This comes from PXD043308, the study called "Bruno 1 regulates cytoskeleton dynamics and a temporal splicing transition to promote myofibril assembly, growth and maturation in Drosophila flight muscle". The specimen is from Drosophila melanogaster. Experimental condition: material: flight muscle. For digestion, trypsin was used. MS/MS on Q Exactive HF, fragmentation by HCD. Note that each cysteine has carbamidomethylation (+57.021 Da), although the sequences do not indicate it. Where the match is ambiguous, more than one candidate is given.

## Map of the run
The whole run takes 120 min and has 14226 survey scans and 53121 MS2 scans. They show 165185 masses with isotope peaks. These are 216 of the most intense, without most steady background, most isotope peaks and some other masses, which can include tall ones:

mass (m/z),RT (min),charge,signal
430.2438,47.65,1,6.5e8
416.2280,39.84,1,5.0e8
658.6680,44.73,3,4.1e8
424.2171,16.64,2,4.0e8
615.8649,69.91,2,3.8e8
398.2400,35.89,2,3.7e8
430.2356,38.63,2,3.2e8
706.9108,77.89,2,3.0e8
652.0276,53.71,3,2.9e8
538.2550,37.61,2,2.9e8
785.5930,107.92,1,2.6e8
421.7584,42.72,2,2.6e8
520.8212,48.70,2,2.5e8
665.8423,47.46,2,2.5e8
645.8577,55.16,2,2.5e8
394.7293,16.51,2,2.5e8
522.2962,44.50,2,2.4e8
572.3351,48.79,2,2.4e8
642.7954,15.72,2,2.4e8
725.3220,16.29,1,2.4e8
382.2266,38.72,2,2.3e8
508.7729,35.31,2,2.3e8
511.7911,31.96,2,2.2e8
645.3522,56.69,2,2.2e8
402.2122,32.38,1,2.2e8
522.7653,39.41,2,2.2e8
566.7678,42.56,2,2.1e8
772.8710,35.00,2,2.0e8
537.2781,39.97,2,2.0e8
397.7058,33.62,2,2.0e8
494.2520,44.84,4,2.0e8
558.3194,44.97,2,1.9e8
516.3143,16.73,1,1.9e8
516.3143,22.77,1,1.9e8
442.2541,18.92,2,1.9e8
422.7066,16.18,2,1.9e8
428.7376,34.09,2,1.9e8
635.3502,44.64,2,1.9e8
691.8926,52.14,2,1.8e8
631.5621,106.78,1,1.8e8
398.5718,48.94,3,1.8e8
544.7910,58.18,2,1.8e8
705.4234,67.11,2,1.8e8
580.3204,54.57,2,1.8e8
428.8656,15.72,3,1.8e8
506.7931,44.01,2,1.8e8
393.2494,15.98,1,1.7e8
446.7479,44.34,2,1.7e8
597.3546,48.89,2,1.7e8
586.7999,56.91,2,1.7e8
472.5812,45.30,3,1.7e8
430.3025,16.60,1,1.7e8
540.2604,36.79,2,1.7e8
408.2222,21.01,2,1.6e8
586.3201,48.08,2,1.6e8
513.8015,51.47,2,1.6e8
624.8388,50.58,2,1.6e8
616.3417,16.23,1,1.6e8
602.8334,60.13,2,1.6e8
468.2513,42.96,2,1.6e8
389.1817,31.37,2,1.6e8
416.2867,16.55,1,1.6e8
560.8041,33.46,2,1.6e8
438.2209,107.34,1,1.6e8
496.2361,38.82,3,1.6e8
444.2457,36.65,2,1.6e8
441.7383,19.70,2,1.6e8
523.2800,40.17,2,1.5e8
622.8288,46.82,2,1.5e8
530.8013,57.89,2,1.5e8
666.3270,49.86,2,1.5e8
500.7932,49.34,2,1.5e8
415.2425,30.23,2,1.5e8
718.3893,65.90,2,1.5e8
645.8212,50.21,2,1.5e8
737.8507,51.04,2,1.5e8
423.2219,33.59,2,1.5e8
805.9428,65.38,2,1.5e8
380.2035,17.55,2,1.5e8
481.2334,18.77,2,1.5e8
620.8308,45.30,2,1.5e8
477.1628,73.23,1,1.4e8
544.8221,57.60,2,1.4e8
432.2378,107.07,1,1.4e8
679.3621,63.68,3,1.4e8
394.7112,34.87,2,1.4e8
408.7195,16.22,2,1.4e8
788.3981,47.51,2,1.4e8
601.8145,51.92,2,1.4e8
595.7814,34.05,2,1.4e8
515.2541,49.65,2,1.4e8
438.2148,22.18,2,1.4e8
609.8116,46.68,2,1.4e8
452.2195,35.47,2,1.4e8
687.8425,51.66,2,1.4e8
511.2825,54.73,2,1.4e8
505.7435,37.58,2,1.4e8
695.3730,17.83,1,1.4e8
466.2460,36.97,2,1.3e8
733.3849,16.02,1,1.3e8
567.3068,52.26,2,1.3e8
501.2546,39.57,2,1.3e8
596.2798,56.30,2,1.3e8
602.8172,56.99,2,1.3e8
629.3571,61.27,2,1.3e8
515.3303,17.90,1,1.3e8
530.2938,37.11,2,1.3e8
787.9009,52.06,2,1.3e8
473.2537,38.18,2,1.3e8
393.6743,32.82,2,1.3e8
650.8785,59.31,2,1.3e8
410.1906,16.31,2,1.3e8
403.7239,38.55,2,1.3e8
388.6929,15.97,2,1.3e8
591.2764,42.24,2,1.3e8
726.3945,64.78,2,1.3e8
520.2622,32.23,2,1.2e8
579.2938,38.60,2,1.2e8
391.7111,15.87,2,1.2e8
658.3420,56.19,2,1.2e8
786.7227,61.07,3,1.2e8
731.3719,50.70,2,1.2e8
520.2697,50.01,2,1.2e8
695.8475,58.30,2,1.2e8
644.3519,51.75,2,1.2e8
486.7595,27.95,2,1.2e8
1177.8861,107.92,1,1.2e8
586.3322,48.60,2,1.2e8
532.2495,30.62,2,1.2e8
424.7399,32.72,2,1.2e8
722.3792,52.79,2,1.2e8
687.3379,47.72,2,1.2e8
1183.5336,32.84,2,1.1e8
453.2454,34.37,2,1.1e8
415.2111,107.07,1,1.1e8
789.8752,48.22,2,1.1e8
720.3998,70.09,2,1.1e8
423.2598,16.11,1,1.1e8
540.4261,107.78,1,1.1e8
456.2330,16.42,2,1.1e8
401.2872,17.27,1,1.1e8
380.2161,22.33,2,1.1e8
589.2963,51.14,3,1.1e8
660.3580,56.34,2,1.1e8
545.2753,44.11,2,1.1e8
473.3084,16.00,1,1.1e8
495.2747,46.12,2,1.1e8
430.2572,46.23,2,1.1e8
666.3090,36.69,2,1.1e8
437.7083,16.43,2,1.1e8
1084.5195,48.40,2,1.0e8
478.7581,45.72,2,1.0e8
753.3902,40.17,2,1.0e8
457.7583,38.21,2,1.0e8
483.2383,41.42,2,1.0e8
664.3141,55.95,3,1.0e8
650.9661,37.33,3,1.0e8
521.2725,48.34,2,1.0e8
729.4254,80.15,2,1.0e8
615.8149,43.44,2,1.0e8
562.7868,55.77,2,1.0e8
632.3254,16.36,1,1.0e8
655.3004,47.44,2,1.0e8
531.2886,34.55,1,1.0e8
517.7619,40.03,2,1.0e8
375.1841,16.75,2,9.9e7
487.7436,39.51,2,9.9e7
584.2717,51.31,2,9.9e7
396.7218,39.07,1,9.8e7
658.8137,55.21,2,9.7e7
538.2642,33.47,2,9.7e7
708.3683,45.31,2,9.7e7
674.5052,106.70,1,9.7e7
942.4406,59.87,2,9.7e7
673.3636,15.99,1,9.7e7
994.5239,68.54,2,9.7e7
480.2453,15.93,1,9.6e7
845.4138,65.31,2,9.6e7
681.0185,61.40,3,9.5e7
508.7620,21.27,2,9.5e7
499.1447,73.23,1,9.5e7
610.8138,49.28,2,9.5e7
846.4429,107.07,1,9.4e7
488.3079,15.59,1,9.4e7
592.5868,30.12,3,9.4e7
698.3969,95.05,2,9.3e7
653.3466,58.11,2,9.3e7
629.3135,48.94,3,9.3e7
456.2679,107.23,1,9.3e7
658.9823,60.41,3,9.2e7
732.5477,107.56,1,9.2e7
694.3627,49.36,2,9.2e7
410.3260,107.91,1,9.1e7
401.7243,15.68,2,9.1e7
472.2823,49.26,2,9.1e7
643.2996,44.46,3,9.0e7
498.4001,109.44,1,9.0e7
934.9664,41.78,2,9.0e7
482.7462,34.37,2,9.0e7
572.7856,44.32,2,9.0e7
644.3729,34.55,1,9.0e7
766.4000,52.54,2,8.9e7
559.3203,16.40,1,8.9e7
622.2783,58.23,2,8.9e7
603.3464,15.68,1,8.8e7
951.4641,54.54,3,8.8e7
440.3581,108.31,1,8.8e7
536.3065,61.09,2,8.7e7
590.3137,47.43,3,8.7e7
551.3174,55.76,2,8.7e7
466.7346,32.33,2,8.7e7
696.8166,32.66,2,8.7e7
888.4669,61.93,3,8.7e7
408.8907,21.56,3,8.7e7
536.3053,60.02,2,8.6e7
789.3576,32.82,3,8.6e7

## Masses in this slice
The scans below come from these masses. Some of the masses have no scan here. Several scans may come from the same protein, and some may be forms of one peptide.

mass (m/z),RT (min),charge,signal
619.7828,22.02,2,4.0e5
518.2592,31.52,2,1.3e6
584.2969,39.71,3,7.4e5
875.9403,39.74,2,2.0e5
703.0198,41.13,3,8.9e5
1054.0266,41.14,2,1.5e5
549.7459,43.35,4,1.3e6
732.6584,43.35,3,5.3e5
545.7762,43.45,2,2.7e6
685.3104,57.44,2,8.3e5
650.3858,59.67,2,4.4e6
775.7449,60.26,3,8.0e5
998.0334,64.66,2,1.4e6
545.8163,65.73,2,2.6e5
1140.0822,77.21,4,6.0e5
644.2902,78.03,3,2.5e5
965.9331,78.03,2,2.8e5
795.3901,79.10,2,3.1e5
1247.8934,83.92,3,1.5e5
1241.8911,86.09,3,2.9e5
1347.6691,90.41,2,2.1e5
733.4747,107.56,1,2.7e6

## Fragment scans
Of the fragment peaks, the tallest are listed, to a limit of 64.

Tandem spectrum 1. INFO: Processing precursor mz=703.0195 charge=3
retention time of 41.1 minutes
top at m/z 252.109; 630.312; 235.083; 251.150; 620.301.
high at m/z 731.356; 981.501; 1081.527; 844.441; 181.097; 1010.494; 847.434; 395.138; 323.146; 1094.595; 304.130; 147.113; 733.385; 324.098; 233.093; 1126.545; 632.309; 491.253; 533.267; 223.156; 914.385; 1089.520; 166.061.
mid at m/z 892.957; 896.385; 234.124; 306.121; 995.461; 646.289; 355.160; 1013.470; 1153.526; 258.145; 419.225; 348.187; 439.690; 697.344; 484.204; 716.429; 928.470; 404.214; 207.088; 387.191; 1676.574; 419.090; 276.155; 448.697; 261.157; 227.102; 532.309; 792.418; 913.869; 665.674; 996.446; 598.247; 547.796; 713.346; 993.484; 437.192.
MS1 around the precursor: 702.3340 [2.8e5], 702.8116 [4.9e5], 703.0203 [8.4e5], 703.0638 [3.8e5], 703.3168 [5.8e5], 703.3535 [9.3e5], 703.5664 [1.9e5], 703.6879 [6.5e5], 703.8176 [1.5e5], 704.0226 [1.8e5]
Shortlist: {"NHANSTSTTVLHLTPEQEK": "99%"}
Marked peaks:
y1: 147.113
LH-CO internal: 223.156
PE internal: 227.102
b2-NH3: 235.083
LH internal: 251.150
b2: 252.109
y2-H2O: 258.145
y2: 276.155
b6-H2O++: 304.130
b3-NH3: 306.121
b3: 323.146
PEQ internal: 355.160
y3-NH3: 387.191
y3: 404.214
b4: 437.192
b9-H2O++: 448.697
PEQE internal: 484.204
y8++: 491.253
y9++: 547.796
y5: 630.312
b12++: 632.309
parent-NH3+++: 697.344
y6-H2O: 713.346
y6: 731.356
y13-NH3++: 733.385
y14++: 792.418
y7: 844.441
y16++: 892.957
b9-H2O: 896.385
b9: 914.385
y17++: 928.470
y8: 981.501
b10-H2O: 995.461
b10-NH3: 996.446
b10: 1013.470
y9: 1094.595
b11: 1126.545
Another precursor seems to contribute: DAHHHGEDGEHNVEFDHEAIIGNTK/4 at m/z 702.81, with y4 419.225, y5 532.309, b5 598.247, y7 716.429

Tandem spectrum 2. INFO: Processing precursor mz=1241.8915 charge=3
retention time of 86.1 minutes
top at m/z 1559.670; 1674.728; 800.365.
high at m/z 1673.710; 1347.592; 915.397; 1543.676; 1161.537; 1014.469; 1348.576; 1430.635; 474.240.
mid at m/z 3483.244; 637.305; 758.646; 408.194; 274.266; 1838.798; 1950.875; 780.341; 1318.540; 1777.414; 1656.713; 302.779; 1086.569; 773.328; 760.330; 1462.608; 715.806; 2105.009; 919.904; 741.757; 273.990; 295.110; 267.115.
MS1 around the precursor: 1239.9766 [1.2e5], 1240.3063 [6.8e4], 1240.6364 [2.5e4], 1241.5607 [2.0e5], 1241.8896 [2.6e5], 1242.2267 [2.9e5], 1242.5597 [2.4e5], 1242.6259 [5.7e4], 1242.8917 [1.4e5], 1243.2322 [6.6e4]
Shortlist: {"DEDNDYIVDHTIIMYLVNPDGEFVDYYGQNR as its M+1 isotope": "90%"}
Marked peaks:
MY-CO internal: 267.115
MY internal: 295.110
IMY internal: 408.194
y4: 474.240
y5: 637.305
b12++: 715.806
y13++: 780.341
y6: 800.365
y7: 915.397
y8: 1014.469
y9: 1161.537
y11: 1347.592
y12: 1462.608
b13: 1543.676
y13: 1559.670
b14-H2O: 1656.713
y14: 1673.710
b14: 1674.728
b16: 1950.875

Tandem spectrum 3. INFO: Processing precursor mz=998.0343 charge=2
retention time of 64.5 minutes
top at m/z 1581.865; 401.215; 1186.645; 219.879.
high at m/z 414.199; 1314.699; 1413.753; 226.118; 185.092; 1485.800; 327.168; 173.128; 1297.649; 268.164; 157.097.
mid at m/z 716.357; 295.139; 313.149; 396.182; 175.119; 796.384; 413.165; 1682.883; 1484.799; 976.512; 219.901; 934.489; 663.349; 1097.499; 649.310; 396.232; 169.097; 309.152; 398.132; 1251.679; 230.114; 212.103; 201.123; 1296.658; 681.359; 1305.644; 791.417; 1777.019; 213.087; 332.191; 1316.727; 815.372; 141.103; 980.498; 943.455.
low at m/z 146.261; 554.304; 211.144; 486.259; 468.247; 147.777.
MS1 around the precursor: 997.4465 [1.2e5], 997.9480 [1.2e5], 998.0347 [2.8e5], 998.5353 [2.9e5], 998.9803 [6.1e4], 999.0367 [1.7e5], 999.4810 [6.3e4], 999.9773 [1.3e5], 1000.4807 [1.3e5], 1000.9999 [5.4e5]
Shortlist: {"SPQTPAVQPIFITVDPER": "99%"}
Marked peaks:
PA-CO internal: 141.103
a2: 157.097
PA internal: 169.097
TV-CO internal: 173.128
y1: 175.119
b2: 185.092
TV internal: 201.123
PI internal: 211.144
QT-H2O internal: 212.103
DP internal: 213.087
PQ internal: 226.118
QT internal: 230.114
PAV internal: 268.164
b3-H2O: 295.139
b3: 313.149
PQT internal: 327.168
b4-H2O: 396.182
y3: 401.215
b4: 414.199
b7-H2O: 663.349
b7: 681.359
y6: 716.357
b8-H2O: 791.417
y8: 976.512
y10: 1186.645
y11: 1314.699
y12: 1413.753
y13: 1484.799
y14: 1581.865
y15: 1682.883

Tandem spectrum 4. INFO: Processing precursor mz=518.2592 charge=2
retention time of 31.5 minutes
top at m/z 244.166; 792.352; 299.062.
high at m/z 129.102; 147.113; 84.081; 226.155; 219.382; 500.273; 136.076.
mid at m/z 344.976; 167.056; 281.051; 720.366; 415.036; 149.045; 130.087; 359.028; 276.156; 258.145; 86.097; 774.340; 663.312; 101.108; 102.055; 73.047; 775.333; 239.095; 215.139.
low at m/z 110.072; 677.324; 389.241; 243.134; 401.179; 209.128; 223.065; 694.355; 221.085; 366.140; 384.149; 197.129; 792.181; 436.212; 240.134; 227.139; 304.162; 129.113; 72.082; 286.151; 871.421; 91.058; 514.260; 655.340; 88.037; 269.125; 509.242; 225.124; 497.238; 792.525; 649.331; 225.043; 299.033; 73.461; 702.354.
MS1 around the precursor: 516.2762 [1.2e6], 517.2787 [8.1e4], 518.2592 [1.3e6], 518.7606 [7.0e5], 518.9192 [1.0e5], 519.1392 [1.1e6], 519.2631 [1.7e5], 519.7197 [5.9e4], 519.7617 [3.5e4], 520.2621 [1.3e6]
Shortlist: {"ERDLYDPK": "99%"}
Marked peaks:
K-NH3 immonium: 84.081
L/I immonium: 86.097
K immonium: 101.108
a1: 102.055
y1-H2O: 129.102
R immonium: 129.113
y1-NH3: 130.087
Y immonium: 136.076
y1: 147.113
y2-H2O: 226.155
y2-NH3: 227.139
y2: 244.166
b2-NH3: 269.125
b2: 286.151
b3-NH3: 384.149
b3: 401.179
b4-NH3: 497.238
b4: 514.260
a5: 649.331
b5: 677.324
b6-H2O: 774.340
b6-NH3: 775.333
b6: 792.352

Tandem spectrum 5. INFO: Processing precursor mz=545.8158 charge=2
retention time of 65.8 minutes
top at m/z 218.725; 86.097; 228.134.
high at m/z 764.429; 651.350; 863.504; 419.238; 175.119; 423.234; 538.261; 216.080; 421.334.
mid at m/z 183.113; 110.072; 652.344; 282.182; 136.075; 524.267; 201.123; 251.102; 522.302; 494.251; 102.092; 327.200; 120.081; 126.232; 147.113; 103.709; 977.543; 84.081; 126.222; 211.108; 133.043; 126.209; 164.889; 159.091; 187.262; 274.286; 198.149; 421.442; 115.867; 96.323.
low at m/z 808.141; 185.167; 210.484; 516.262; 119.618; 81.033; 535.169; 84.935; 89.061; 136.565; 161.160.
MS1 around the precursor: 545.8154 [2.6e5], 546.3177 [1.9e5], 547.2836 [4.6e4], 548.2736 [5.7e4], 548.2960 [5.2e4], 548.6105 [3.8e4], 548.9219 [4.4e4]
Shortlist: {"LNVLLDFTR": "99%"}
Marked peaks:
L/I immonium: 86.097
F immonium: 120.081
y1: 175.119
b2-NH3: 211.108
b2: 228.134
b3: 327.200
y3: 423.234
y4: 538.261
y5: 651.350
y6: 764.429
y7: 863.504
y8: 977.543

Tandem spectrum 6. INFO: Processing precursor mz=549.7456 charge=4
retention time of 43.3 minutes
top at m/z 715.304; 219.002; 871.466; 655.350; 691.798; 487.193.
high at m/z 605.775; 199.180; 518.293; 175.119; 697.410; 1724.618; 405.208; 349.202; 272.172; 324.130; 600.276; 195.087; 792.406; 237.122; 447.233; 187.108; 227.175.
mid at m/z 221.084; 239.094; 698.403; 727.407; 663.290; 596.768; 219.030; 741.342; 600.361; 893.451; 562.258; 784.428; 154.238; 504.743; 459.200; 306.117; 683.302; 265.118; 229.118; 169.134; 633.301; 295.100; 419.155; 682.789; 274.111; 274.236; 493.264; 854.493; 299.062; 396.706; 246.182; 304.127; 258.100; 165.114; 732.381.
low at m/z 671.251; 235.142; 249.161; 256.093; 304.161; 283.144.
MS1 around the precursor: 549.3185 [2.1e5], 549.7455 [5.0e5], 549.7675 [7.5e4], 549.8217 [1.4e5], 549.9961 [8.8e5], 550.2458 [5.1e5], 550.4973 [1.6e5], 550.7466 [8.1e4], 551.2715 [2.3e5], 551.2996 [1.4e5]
Shortlist: {"HGEYLDVGDSDDTHHLTER": "99%"}
Marked peaks:
y1: 175.119
b2: 195.087
LD internal: 229.118
y2: 304.161
b3-H2O: 306.117
b3: 324.130
y6++: 396.706
y3: 405.208
y7++: 447.233
a4: 459.200
b4: 487.193
y8++: 504.743
y4: 518.293
y9++: 562.258
y10-H2O++: 596.768
b5: 600.276
y10++: 605.775
y5: 655.350
y11++: 663.290
y12-H2O++: 682.789
y12++: 691.798
b6: 715.304
y13++: 741.342
y6: 792.406
y7: 893.451

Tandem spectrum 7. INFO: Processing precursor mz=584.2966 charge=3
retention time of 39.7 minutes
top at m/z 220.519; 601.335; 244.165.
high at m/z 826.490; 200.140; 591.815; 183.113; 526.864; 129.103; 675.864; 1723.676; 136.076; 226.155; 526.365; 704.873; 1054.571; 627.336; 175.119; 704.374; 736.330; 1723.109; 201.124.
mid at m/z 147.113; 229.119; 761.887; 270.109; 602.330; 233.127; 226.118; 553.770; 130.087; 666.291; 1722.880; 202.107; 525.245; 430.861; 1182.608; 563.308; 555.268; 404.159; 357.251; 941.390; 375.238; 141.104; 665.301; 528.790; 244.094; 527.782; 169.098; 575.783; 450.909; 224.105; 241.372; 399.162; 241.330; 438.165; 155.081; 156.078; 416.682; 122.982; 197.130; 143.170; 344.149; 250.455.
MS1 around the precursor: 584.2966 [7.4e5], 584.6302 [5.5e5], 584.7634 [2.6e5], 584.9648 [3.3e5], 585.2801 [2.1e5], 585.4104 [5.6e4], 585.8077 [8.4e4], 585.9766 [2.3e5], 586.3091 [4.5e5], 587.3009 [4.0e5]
Shortlist: {"LDDGPAGAGGNPKPELSR": "99%"}
Marked peaks:
y1: 175.119
a2: 201.124
GPA internal: 226.118
b2: 229.119
DGP internal: 270.109
b3: 344.149
y3: 375.238
y10++: 527.782
y11++: 563.308
b13++: 575.783
y12++: 591.815
y5: 601.335
y13++: 627.336
y14++: 675.864
y15++: 704.374
y15++ iso1: 704.873
b9-H2O: 736.330
y16++: 761.887
y7: 826.490
y10: 1054.571
y12: 1182.608

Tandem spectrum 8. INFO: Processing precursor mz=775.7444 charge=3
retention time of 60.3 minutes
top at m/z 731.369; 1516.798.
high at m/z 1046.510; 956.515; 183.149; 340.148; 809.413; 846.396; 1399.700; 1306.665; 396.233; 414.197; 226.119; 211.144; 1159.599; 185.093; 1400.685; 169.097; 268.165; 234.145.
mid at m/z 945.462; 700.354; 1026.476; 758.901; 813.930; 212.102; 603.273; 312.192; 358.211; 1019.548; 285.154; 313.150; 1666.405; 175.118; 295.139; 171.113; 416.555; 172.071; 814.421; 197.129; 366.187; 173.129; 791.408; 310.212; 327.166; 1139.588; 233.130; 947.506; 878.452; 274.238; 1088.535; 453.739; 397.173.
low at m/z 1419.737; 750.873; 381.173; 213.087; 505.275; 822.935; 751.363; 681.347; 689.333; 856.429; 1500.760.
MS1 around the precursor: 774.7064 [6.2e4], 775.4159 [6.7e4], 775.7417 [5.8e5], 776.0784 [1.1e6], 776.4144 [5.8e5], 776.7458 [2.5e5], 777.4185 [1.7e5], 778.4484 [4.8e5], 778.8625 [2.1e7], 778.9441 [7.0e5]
Relative to scan 3, this peptide measures about 330.16 Da heavier. The peaks in common include that scan's b2, b3, b4 and b7. Shifted by that mass: scan 3's y1 to 505.275 (y4 here), y3 to 731.369 (y6 here), y6 to 1046.510 (y9 here), y8 to 1306.665 (y11 here), y10 to 1516.798 (y13 here).
Shortlist: {"SPQTPAVQPIFITVDPERDSK": "99%"}
Marked peaks:
PA internal: 169.097
AV internal: 171.113
PI-CO internal: 183.149
b2: 185.093
PI internal: 211.144
DP internal: 213.087
PQ internal: 226.119
y2: 234.145
PAV internal: 268.165
a3: 285.154
b3-H2O: 295.139
b3: 313.150
PQT internal: 327.166
PIF internal: 358.211
y6++: 366.187
b4-NH3: 397.173
b4: 414.197
y4: 505.275
b7: 681.347
y6: 731.369
y13++: 758.901
b8-H2O: 791.408
b8: 809.413
y14-H2O++: 813.930
y14-NH3++: 814.421
y14++: 822.935
y7: 846.396
y8: 945.462
y17-H2O++: 947.506
y17++: 956.515
b10: 1019.548
y9: 1046.510
y10: 1159.599
y11: 1306.665
y12: 1419.737
y13: 1516.798

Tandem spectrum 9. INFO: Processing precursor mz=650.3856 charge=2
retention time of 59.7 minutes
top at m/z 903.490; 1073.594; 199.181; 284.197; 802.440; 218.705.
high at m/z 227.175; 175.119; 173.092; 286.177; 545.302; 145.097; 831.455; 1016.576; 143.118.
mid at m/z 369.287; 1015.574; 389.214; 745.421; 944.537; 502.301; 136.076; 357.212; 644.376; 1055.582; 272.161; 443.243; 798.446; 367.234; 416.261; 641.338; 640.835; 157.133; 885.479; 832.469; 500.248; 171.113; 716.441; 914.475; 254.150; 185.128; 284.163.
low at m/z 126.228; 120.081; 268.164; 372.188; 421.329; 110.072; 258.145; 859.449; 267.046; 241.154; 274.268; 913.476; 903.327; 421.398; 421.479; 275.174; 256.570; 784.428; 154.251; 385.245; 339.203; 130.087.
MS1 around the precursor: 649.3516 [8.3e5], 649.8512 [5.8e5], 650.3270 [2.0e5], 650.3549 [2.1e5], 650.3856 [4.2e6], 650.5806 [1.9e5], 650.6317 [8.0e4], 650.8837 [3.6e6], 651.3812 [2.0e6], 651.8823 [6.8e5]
Shortlist: {"LLGLTGTVEQIR": "99%"}
Marked peaks:
LG-CO internal: 143.118
LG internal: 171.113
y1: 175.119
a2: 199.181
b2: 227.175
GLT-H2O internal: 254.150
GTV internal: 258.145
GLT internal: 272.161
b3: 284.197
LGLT internal: 385.245
y3: 416.261
y8-H2O++: 443.243
y4: 545.302
y5: 644.376
y6: 745.421
y7-H2O: 784.428
y7: 802.440
y8-H2O: 885.479
y8: 903.490
y9: 1016.576
y10-H2O: 1055.582
y10: 1073.594
Another precursor seems to contribute: TALAIDTIINQK/2 at m/z 650.88, with b2 173.092, b3 286.177, b4 357.212, y3 389.214, y4 502.301, y7 831.455, y8 944.537, y9 1015.574

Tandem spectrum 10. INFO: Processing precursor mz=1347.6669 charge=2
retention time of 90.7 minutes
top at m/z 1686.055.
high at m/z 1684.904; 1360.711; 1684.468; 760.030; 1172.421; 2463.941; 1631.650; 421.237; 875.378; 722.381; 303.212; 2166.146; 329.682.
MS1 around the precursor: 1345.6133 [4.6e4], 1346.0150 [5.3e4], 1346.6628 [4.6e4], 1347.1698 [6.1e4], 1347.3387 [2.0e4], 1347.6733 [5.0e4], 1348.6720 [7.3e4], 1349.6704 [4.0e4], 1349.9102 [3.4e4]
Shortlist: {"ESGVEMELIESQPLLEWLANNYK as its M+2 isotope": "60%"}
Marked peaks:
y6: 722.381
b8: 875.378
y11: 1360.711

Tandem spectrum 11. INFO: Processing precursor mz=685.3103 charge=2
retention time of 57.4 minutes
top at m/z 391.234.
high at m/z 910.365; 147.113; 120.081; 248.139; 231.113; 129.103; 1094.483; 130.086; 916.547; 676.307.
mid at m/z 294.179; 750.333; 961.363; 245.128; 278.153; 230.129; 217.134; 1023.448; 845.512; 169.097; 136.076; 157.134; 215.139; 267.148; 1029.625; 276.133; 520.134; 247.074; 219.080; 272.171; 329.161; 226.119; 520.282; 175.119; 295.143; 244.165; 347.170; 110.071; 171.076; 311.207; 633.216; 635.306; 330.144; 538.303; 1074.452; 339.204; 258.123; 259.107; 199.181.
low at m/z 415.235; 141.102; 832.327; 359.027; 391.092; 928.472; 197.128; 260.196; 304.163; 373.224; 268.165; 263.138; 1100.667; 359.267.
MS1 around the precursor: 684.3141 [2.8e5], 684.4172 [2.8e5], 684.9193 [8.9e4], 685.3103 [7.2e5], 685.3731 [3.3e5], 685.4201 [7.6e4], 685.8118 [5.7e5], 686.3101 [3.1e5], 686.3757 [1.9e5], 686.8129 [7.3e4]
Shortlist: {"QFAICDDELMK": "99%"}
Marked peaks:
F immonium: 120.081
y1-H2O: 129.103
y1-NH3: 130.086
y1: 147.113
a2: 248.139
b2-H2O: 258.123
b2-NH3: 259.107
b2: 276.133
y2: 278.153
b3-H2O: 329.161
b3-NH3: 330.144
b3: 347.170
y3-H2O: 373.224
CDD internal: 391.092
y3: 391.234
CDDE internal: 520.134
y4: 520.282
y5: 635.306
parent-H2O++: 676.307
y6: 750.333
b7-H2O: 832.327
y7: 910.365
b8-H2O: 961.363
y8: 1023.448
b9-H2O: 1074.452
y9: 1094.483

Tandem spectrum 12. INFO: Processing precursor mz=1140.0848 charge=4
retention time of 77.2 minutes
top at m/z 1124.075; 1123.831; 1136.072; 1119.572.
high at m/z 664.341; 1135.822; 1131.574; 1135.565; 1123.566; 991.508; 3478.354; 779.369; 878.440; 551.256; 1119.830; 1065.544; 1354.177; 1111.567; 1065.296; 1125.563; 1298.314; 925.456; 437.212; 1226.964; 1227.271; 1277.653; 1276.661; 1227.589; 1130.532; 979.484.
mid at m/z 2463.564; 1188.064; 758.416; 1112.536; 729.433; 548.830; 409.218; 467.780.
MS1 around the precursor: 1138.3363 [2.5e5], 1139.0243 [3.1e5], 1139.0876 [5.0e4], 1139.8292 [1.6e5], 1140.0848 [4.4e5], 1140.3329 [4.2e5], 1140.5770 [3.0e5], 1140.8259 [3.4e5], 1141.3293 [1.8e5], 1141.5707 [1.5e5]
Shortlist: no reliable match

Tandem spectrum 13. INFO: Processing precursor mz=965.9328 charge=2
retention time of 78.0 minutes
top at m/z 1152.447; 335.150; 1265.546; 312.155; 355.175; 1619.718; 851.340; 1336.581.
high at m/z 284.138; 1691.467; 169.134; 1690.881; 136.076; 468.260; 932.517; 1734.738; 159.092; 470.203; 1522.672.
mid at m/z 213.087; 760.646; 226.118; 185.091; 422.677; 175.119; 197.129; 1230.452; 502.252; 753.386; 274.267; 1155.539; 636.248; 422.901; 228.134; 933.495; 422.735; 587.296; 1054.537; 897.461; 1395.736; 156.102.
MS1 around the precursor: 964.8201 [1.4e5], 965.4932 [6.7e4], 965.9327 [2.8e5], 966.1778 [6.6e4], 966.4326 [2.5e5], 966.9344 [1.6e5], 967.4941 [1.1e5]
Shortlist: {"PVDPWALWDTNWDCR": "99%"}
Marked peaks:
W immonium: 159.092
a2: 169.134
y1: 175.119
DP-CO internal: 185.091
b2: 197.129
DP internal: 213.087
PW internal: 284.138
b3: 312.155
y2: 335.150
PWA internal: 355.175
PWAL internal: 468.260
DPWA internal: 470.203
y4: 636.248
y6: 851.340
y8: 1152.447
y9: 1265.546
y10: 1336.581
y11: 1522.672
y12: 1619.718
y13: 1734.738

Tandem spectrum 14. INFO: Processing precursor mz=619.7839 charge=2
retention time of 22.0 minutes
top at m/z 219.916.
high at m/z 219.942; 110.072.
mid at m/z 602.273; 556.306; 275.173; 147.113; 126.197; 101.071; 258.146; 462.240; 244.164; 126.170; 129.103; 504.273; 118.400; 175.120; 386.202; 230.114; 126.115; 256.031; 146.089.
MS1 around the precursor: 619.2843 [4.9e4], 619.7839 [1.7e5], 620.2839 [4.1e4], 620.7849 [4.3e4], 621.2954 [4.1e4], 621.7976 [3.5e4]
Shortlist: no reliable match

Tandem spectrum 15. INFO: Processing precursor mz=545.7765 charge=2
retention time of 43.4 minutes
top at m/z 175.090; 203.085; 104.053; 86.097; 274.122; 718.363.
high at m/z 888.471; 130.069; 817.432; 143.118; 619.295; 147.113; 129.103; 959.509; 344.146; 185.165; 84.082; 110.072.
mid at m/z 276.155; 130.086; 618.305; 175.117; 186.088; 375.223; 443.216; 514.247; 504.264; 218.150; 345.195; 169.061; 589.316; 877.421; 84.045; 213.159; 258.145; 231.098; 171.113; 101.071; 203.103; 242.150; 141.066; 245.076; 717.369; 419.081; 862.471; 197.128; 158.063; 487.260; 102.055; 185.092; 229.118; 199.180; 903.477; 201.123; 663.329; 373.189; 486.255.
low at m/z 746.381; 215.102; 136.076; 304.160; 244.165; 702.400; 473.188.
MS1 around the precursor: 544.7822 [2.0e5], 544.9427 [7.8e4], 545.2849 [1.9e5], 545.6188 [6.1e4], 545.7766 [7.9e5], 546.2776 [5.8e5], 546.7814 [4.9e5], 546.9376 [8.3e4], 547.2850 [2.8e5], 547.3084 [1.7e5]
Shortlist: {"MAAVVDEVEK": "99%"}
Marked peaks:
E-H2O immonium: 84.045
K-NH3 immonium: 84.082
E immonium: 102.055
M immonium: 104.053
y1-H2O: 129.103
y1-NH3: 130.086
AV-CO internal: 143.118
y1: 147.113
AV internal: 171.113
a2: 175.090
EV-CO internal: 201.123
b2: 203.085
VD internal: 215.102
EV internal: 229.118
AAV internal: 242.150
DE internal: 245.076
y2-H2O: 258.145
b3: 274.122
y2: 276.155
VDE internal: 344.146
a4: 345.195
b4: 373.189
y3: 375.223
VVDE internal: 443.216
DEVE internal: 473.188
y4-H2O: 486.255
y4: 504.264
y5: 619.295
y6: 718.363
y7: 817.432
y8: 888.471
y9: 959.509

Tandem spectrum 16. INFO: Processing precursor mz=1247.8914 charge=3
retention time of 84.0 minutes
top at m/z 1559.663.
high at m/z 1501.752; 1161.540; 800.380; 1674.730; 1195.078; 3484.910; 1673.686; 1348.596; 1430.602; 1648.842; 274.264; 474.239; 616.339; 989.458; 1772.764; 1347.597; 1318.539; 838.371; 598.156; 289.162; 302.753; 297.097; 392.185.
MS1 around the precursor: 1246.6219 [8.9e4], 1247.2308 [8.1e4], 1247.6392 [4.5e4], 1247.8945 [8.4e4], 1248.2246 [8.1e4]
Shortlist: {"DEDNDYIVDHTIIM[+15.9949]YLVNPDGEFVDYYGQNR as its M+3 isotope": "85%"}
Marked peaks:
y2: 289.162
y4: 474.239
y6: 800.380
y9: 1161.540
y11: 1347.597
y11 iso1: 1348.596
b12: 1430.602
y13: 1559.663
y14: 1673.686
y15: 1772.764

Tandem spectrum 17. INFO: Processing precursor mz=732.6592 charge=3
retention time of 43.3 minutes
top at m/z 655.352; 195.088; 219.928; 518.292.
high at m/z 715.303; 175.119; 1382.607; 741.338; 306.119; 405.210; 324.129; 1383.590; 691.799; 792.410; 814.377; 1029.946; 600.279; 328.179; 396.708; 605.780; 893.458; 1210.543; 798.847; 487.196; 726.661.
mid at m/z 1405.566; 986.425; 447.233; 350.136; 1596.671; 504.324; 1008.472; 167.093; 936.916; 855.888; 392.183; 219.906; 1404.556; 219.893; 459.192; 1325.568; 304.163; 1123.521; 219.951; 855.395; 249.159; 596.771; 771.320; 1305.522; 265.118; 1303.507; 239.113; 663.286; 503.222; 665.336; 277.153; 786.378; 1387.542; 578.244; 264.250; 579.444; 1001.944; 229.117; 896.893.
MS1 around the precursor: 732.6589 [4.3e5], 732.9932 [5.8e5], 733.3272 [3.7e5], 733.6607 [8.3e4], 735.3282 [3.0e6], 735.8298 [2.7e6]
Same neutral mass as scan 6, at another charge and at about the same time. Shared peaks include that scan's y6, y6++, y7, y7++, y10++, y11++, y12++ and y13++.
Shortlist: {"HGEYLDVGDSDDTHHLTER": "99%"}
Marked peaks:
a2: 167.093
y1: 175.119
b2: 195.088
LD internal: 229.117
TH internal: 239.113
YL-CO internal: 249.159
YL internal: 277.153
y2: 304.163
b3-H2O: 306.119
b3: 324.129
y5++: 328.179
GEY internal: 350.136
YLD internal: 392.183
y6++: 396.708
y3: 405.210
y7++: 447.233
b4: 487.196
y4: 518.292
y10-H2O++: 596.771
b5: 600.279
y10++: 605.780
y5: 655.352
y11++: 663.286
y12++: 691.799
b6: 715.303
parent-H2O+++: 726.661
y13++: 741.338
b14++: 771.320
a7: 786.378
y6: 792.410
y14++: 798.847
b7: 814.377
y15++: 855.395
y7: 893.458
y16++: 936.916
b9: 986.425
y8: 1008.472
y18++: 1029.946
y9: 1123.521
y10: 1210.543
b12: 1303.507
y11: 1325.568
y12: 1382.607
b13: 1404.556
y14: 1596.671

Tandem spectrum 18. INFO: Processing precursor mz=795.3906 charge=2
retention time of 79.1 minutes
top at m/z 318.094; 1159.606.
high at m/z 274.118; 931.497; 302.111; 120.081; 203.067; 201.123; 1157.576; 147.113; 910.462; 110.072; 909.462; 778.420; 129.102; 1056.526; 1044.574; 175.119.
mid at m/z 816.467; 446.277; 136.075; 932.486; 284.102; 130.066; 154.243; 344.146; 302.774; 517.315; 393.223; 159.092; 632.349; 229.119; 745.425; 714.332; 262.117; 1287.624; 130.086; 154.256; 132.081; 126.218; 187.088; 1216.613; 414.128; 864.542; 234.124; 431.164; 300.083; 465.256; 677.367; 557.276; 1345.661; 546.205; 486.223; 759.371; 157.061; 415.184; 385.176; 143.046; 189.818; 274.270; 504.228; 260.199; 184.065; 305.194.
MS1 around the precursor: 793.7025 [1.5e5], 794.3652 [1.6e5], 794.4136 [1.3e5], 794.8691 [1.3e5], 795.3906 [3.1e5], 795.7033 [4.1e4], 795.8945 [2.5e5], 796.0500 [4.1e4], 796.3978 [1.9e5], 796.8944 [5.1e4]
Shortlist: no reliable match
A peptide near this m/z would explain some peaks: DWETFMTNVAFAR/2 at m/z 794.37, with y1 175.119, b2 302.111, y3 393.223, y7 778.420, y8 909.462, y9 1056.526, y10 1157.576

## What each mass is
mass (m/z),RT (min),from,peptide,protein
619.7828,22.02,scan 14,unknown,-
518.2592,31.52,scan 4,ERDLYDPK,Non2
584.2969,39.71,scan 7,LDDGPAGAGGNPKPELSR,GM14292p (Q9W4J4)
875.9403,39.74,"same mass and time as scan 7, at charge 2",LDDGPAGAGGNPKPELSR,GM14292p (Q9W4J4)
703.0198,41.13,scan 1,NHANSTSTTVLHLTPEQEK,eRF1
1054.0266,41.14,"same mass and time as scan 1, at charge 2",NHANSTSTTVLHLTPEQEK,eRF1
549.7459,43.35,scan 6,HGEYLDVGDSDDTHHLTER,Pgam5
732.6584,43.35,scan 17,HGEYLDVGDSDDTHHLTER,Pgam5
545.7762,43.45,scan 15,MAAVVDEVEK,Scox
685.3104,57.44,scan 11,QFAICDDELMK,Non2
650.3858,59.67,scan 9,LLGLTGTVEQIR,Scox
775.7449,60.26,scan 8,SPQTPAVQPIFITVDPERDSK,Scox
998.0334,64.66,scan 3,SPQTPAVQPIFITVDPER,Scox
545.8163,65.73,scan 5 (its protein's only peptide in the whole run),LNVLLDFTR,PGS1 (rests on one peptide)
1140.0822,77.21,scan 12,unknown,-
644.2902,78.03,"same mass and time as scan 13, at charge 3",PVDPWALWDTNWDCR,Pgam5
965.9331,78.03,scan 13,PVDPWALWDTNWDCR,Pgam5
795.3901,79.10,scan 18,unknown,-
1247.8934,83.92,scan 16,DEDNDYIVDHTIIM[+15.9949]YLVNPDGEFVDYYGQNR as its M+3 isotope,Scox
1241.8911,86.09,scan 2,DEDNDYIVDHTIIMYLVNPDGEFVDYYGQNR as its M+1 isotope,Scox
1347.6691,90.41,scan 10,ESGVEMELIESQPLLEWLANNYK as its M+2 isotope (uncertain),"eRF1, if the peptide is right"
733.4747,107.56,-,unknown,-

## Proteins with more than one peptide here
- Scans 2, 3, 8, 9, 15 and 16: 5 peptides of AT19154p (Scox, Q9VMX4). These scans cover residues 124-154, 168-179 and 195-225 of its 251 residues.
- Scans 4 and 11: 2 peptides of LD45195p (Non2, Q9VZY0). These scans cover residues 202-209 and 212-222 of its 244 residues.
- Scans 6, 13 and 17: 2 peptides of Serine/threonine-protein phosphatase Pgam5, mitochondrial (Pgam5, O46084). These scans cover residues 40-54 and 94-112 of its 289 residues.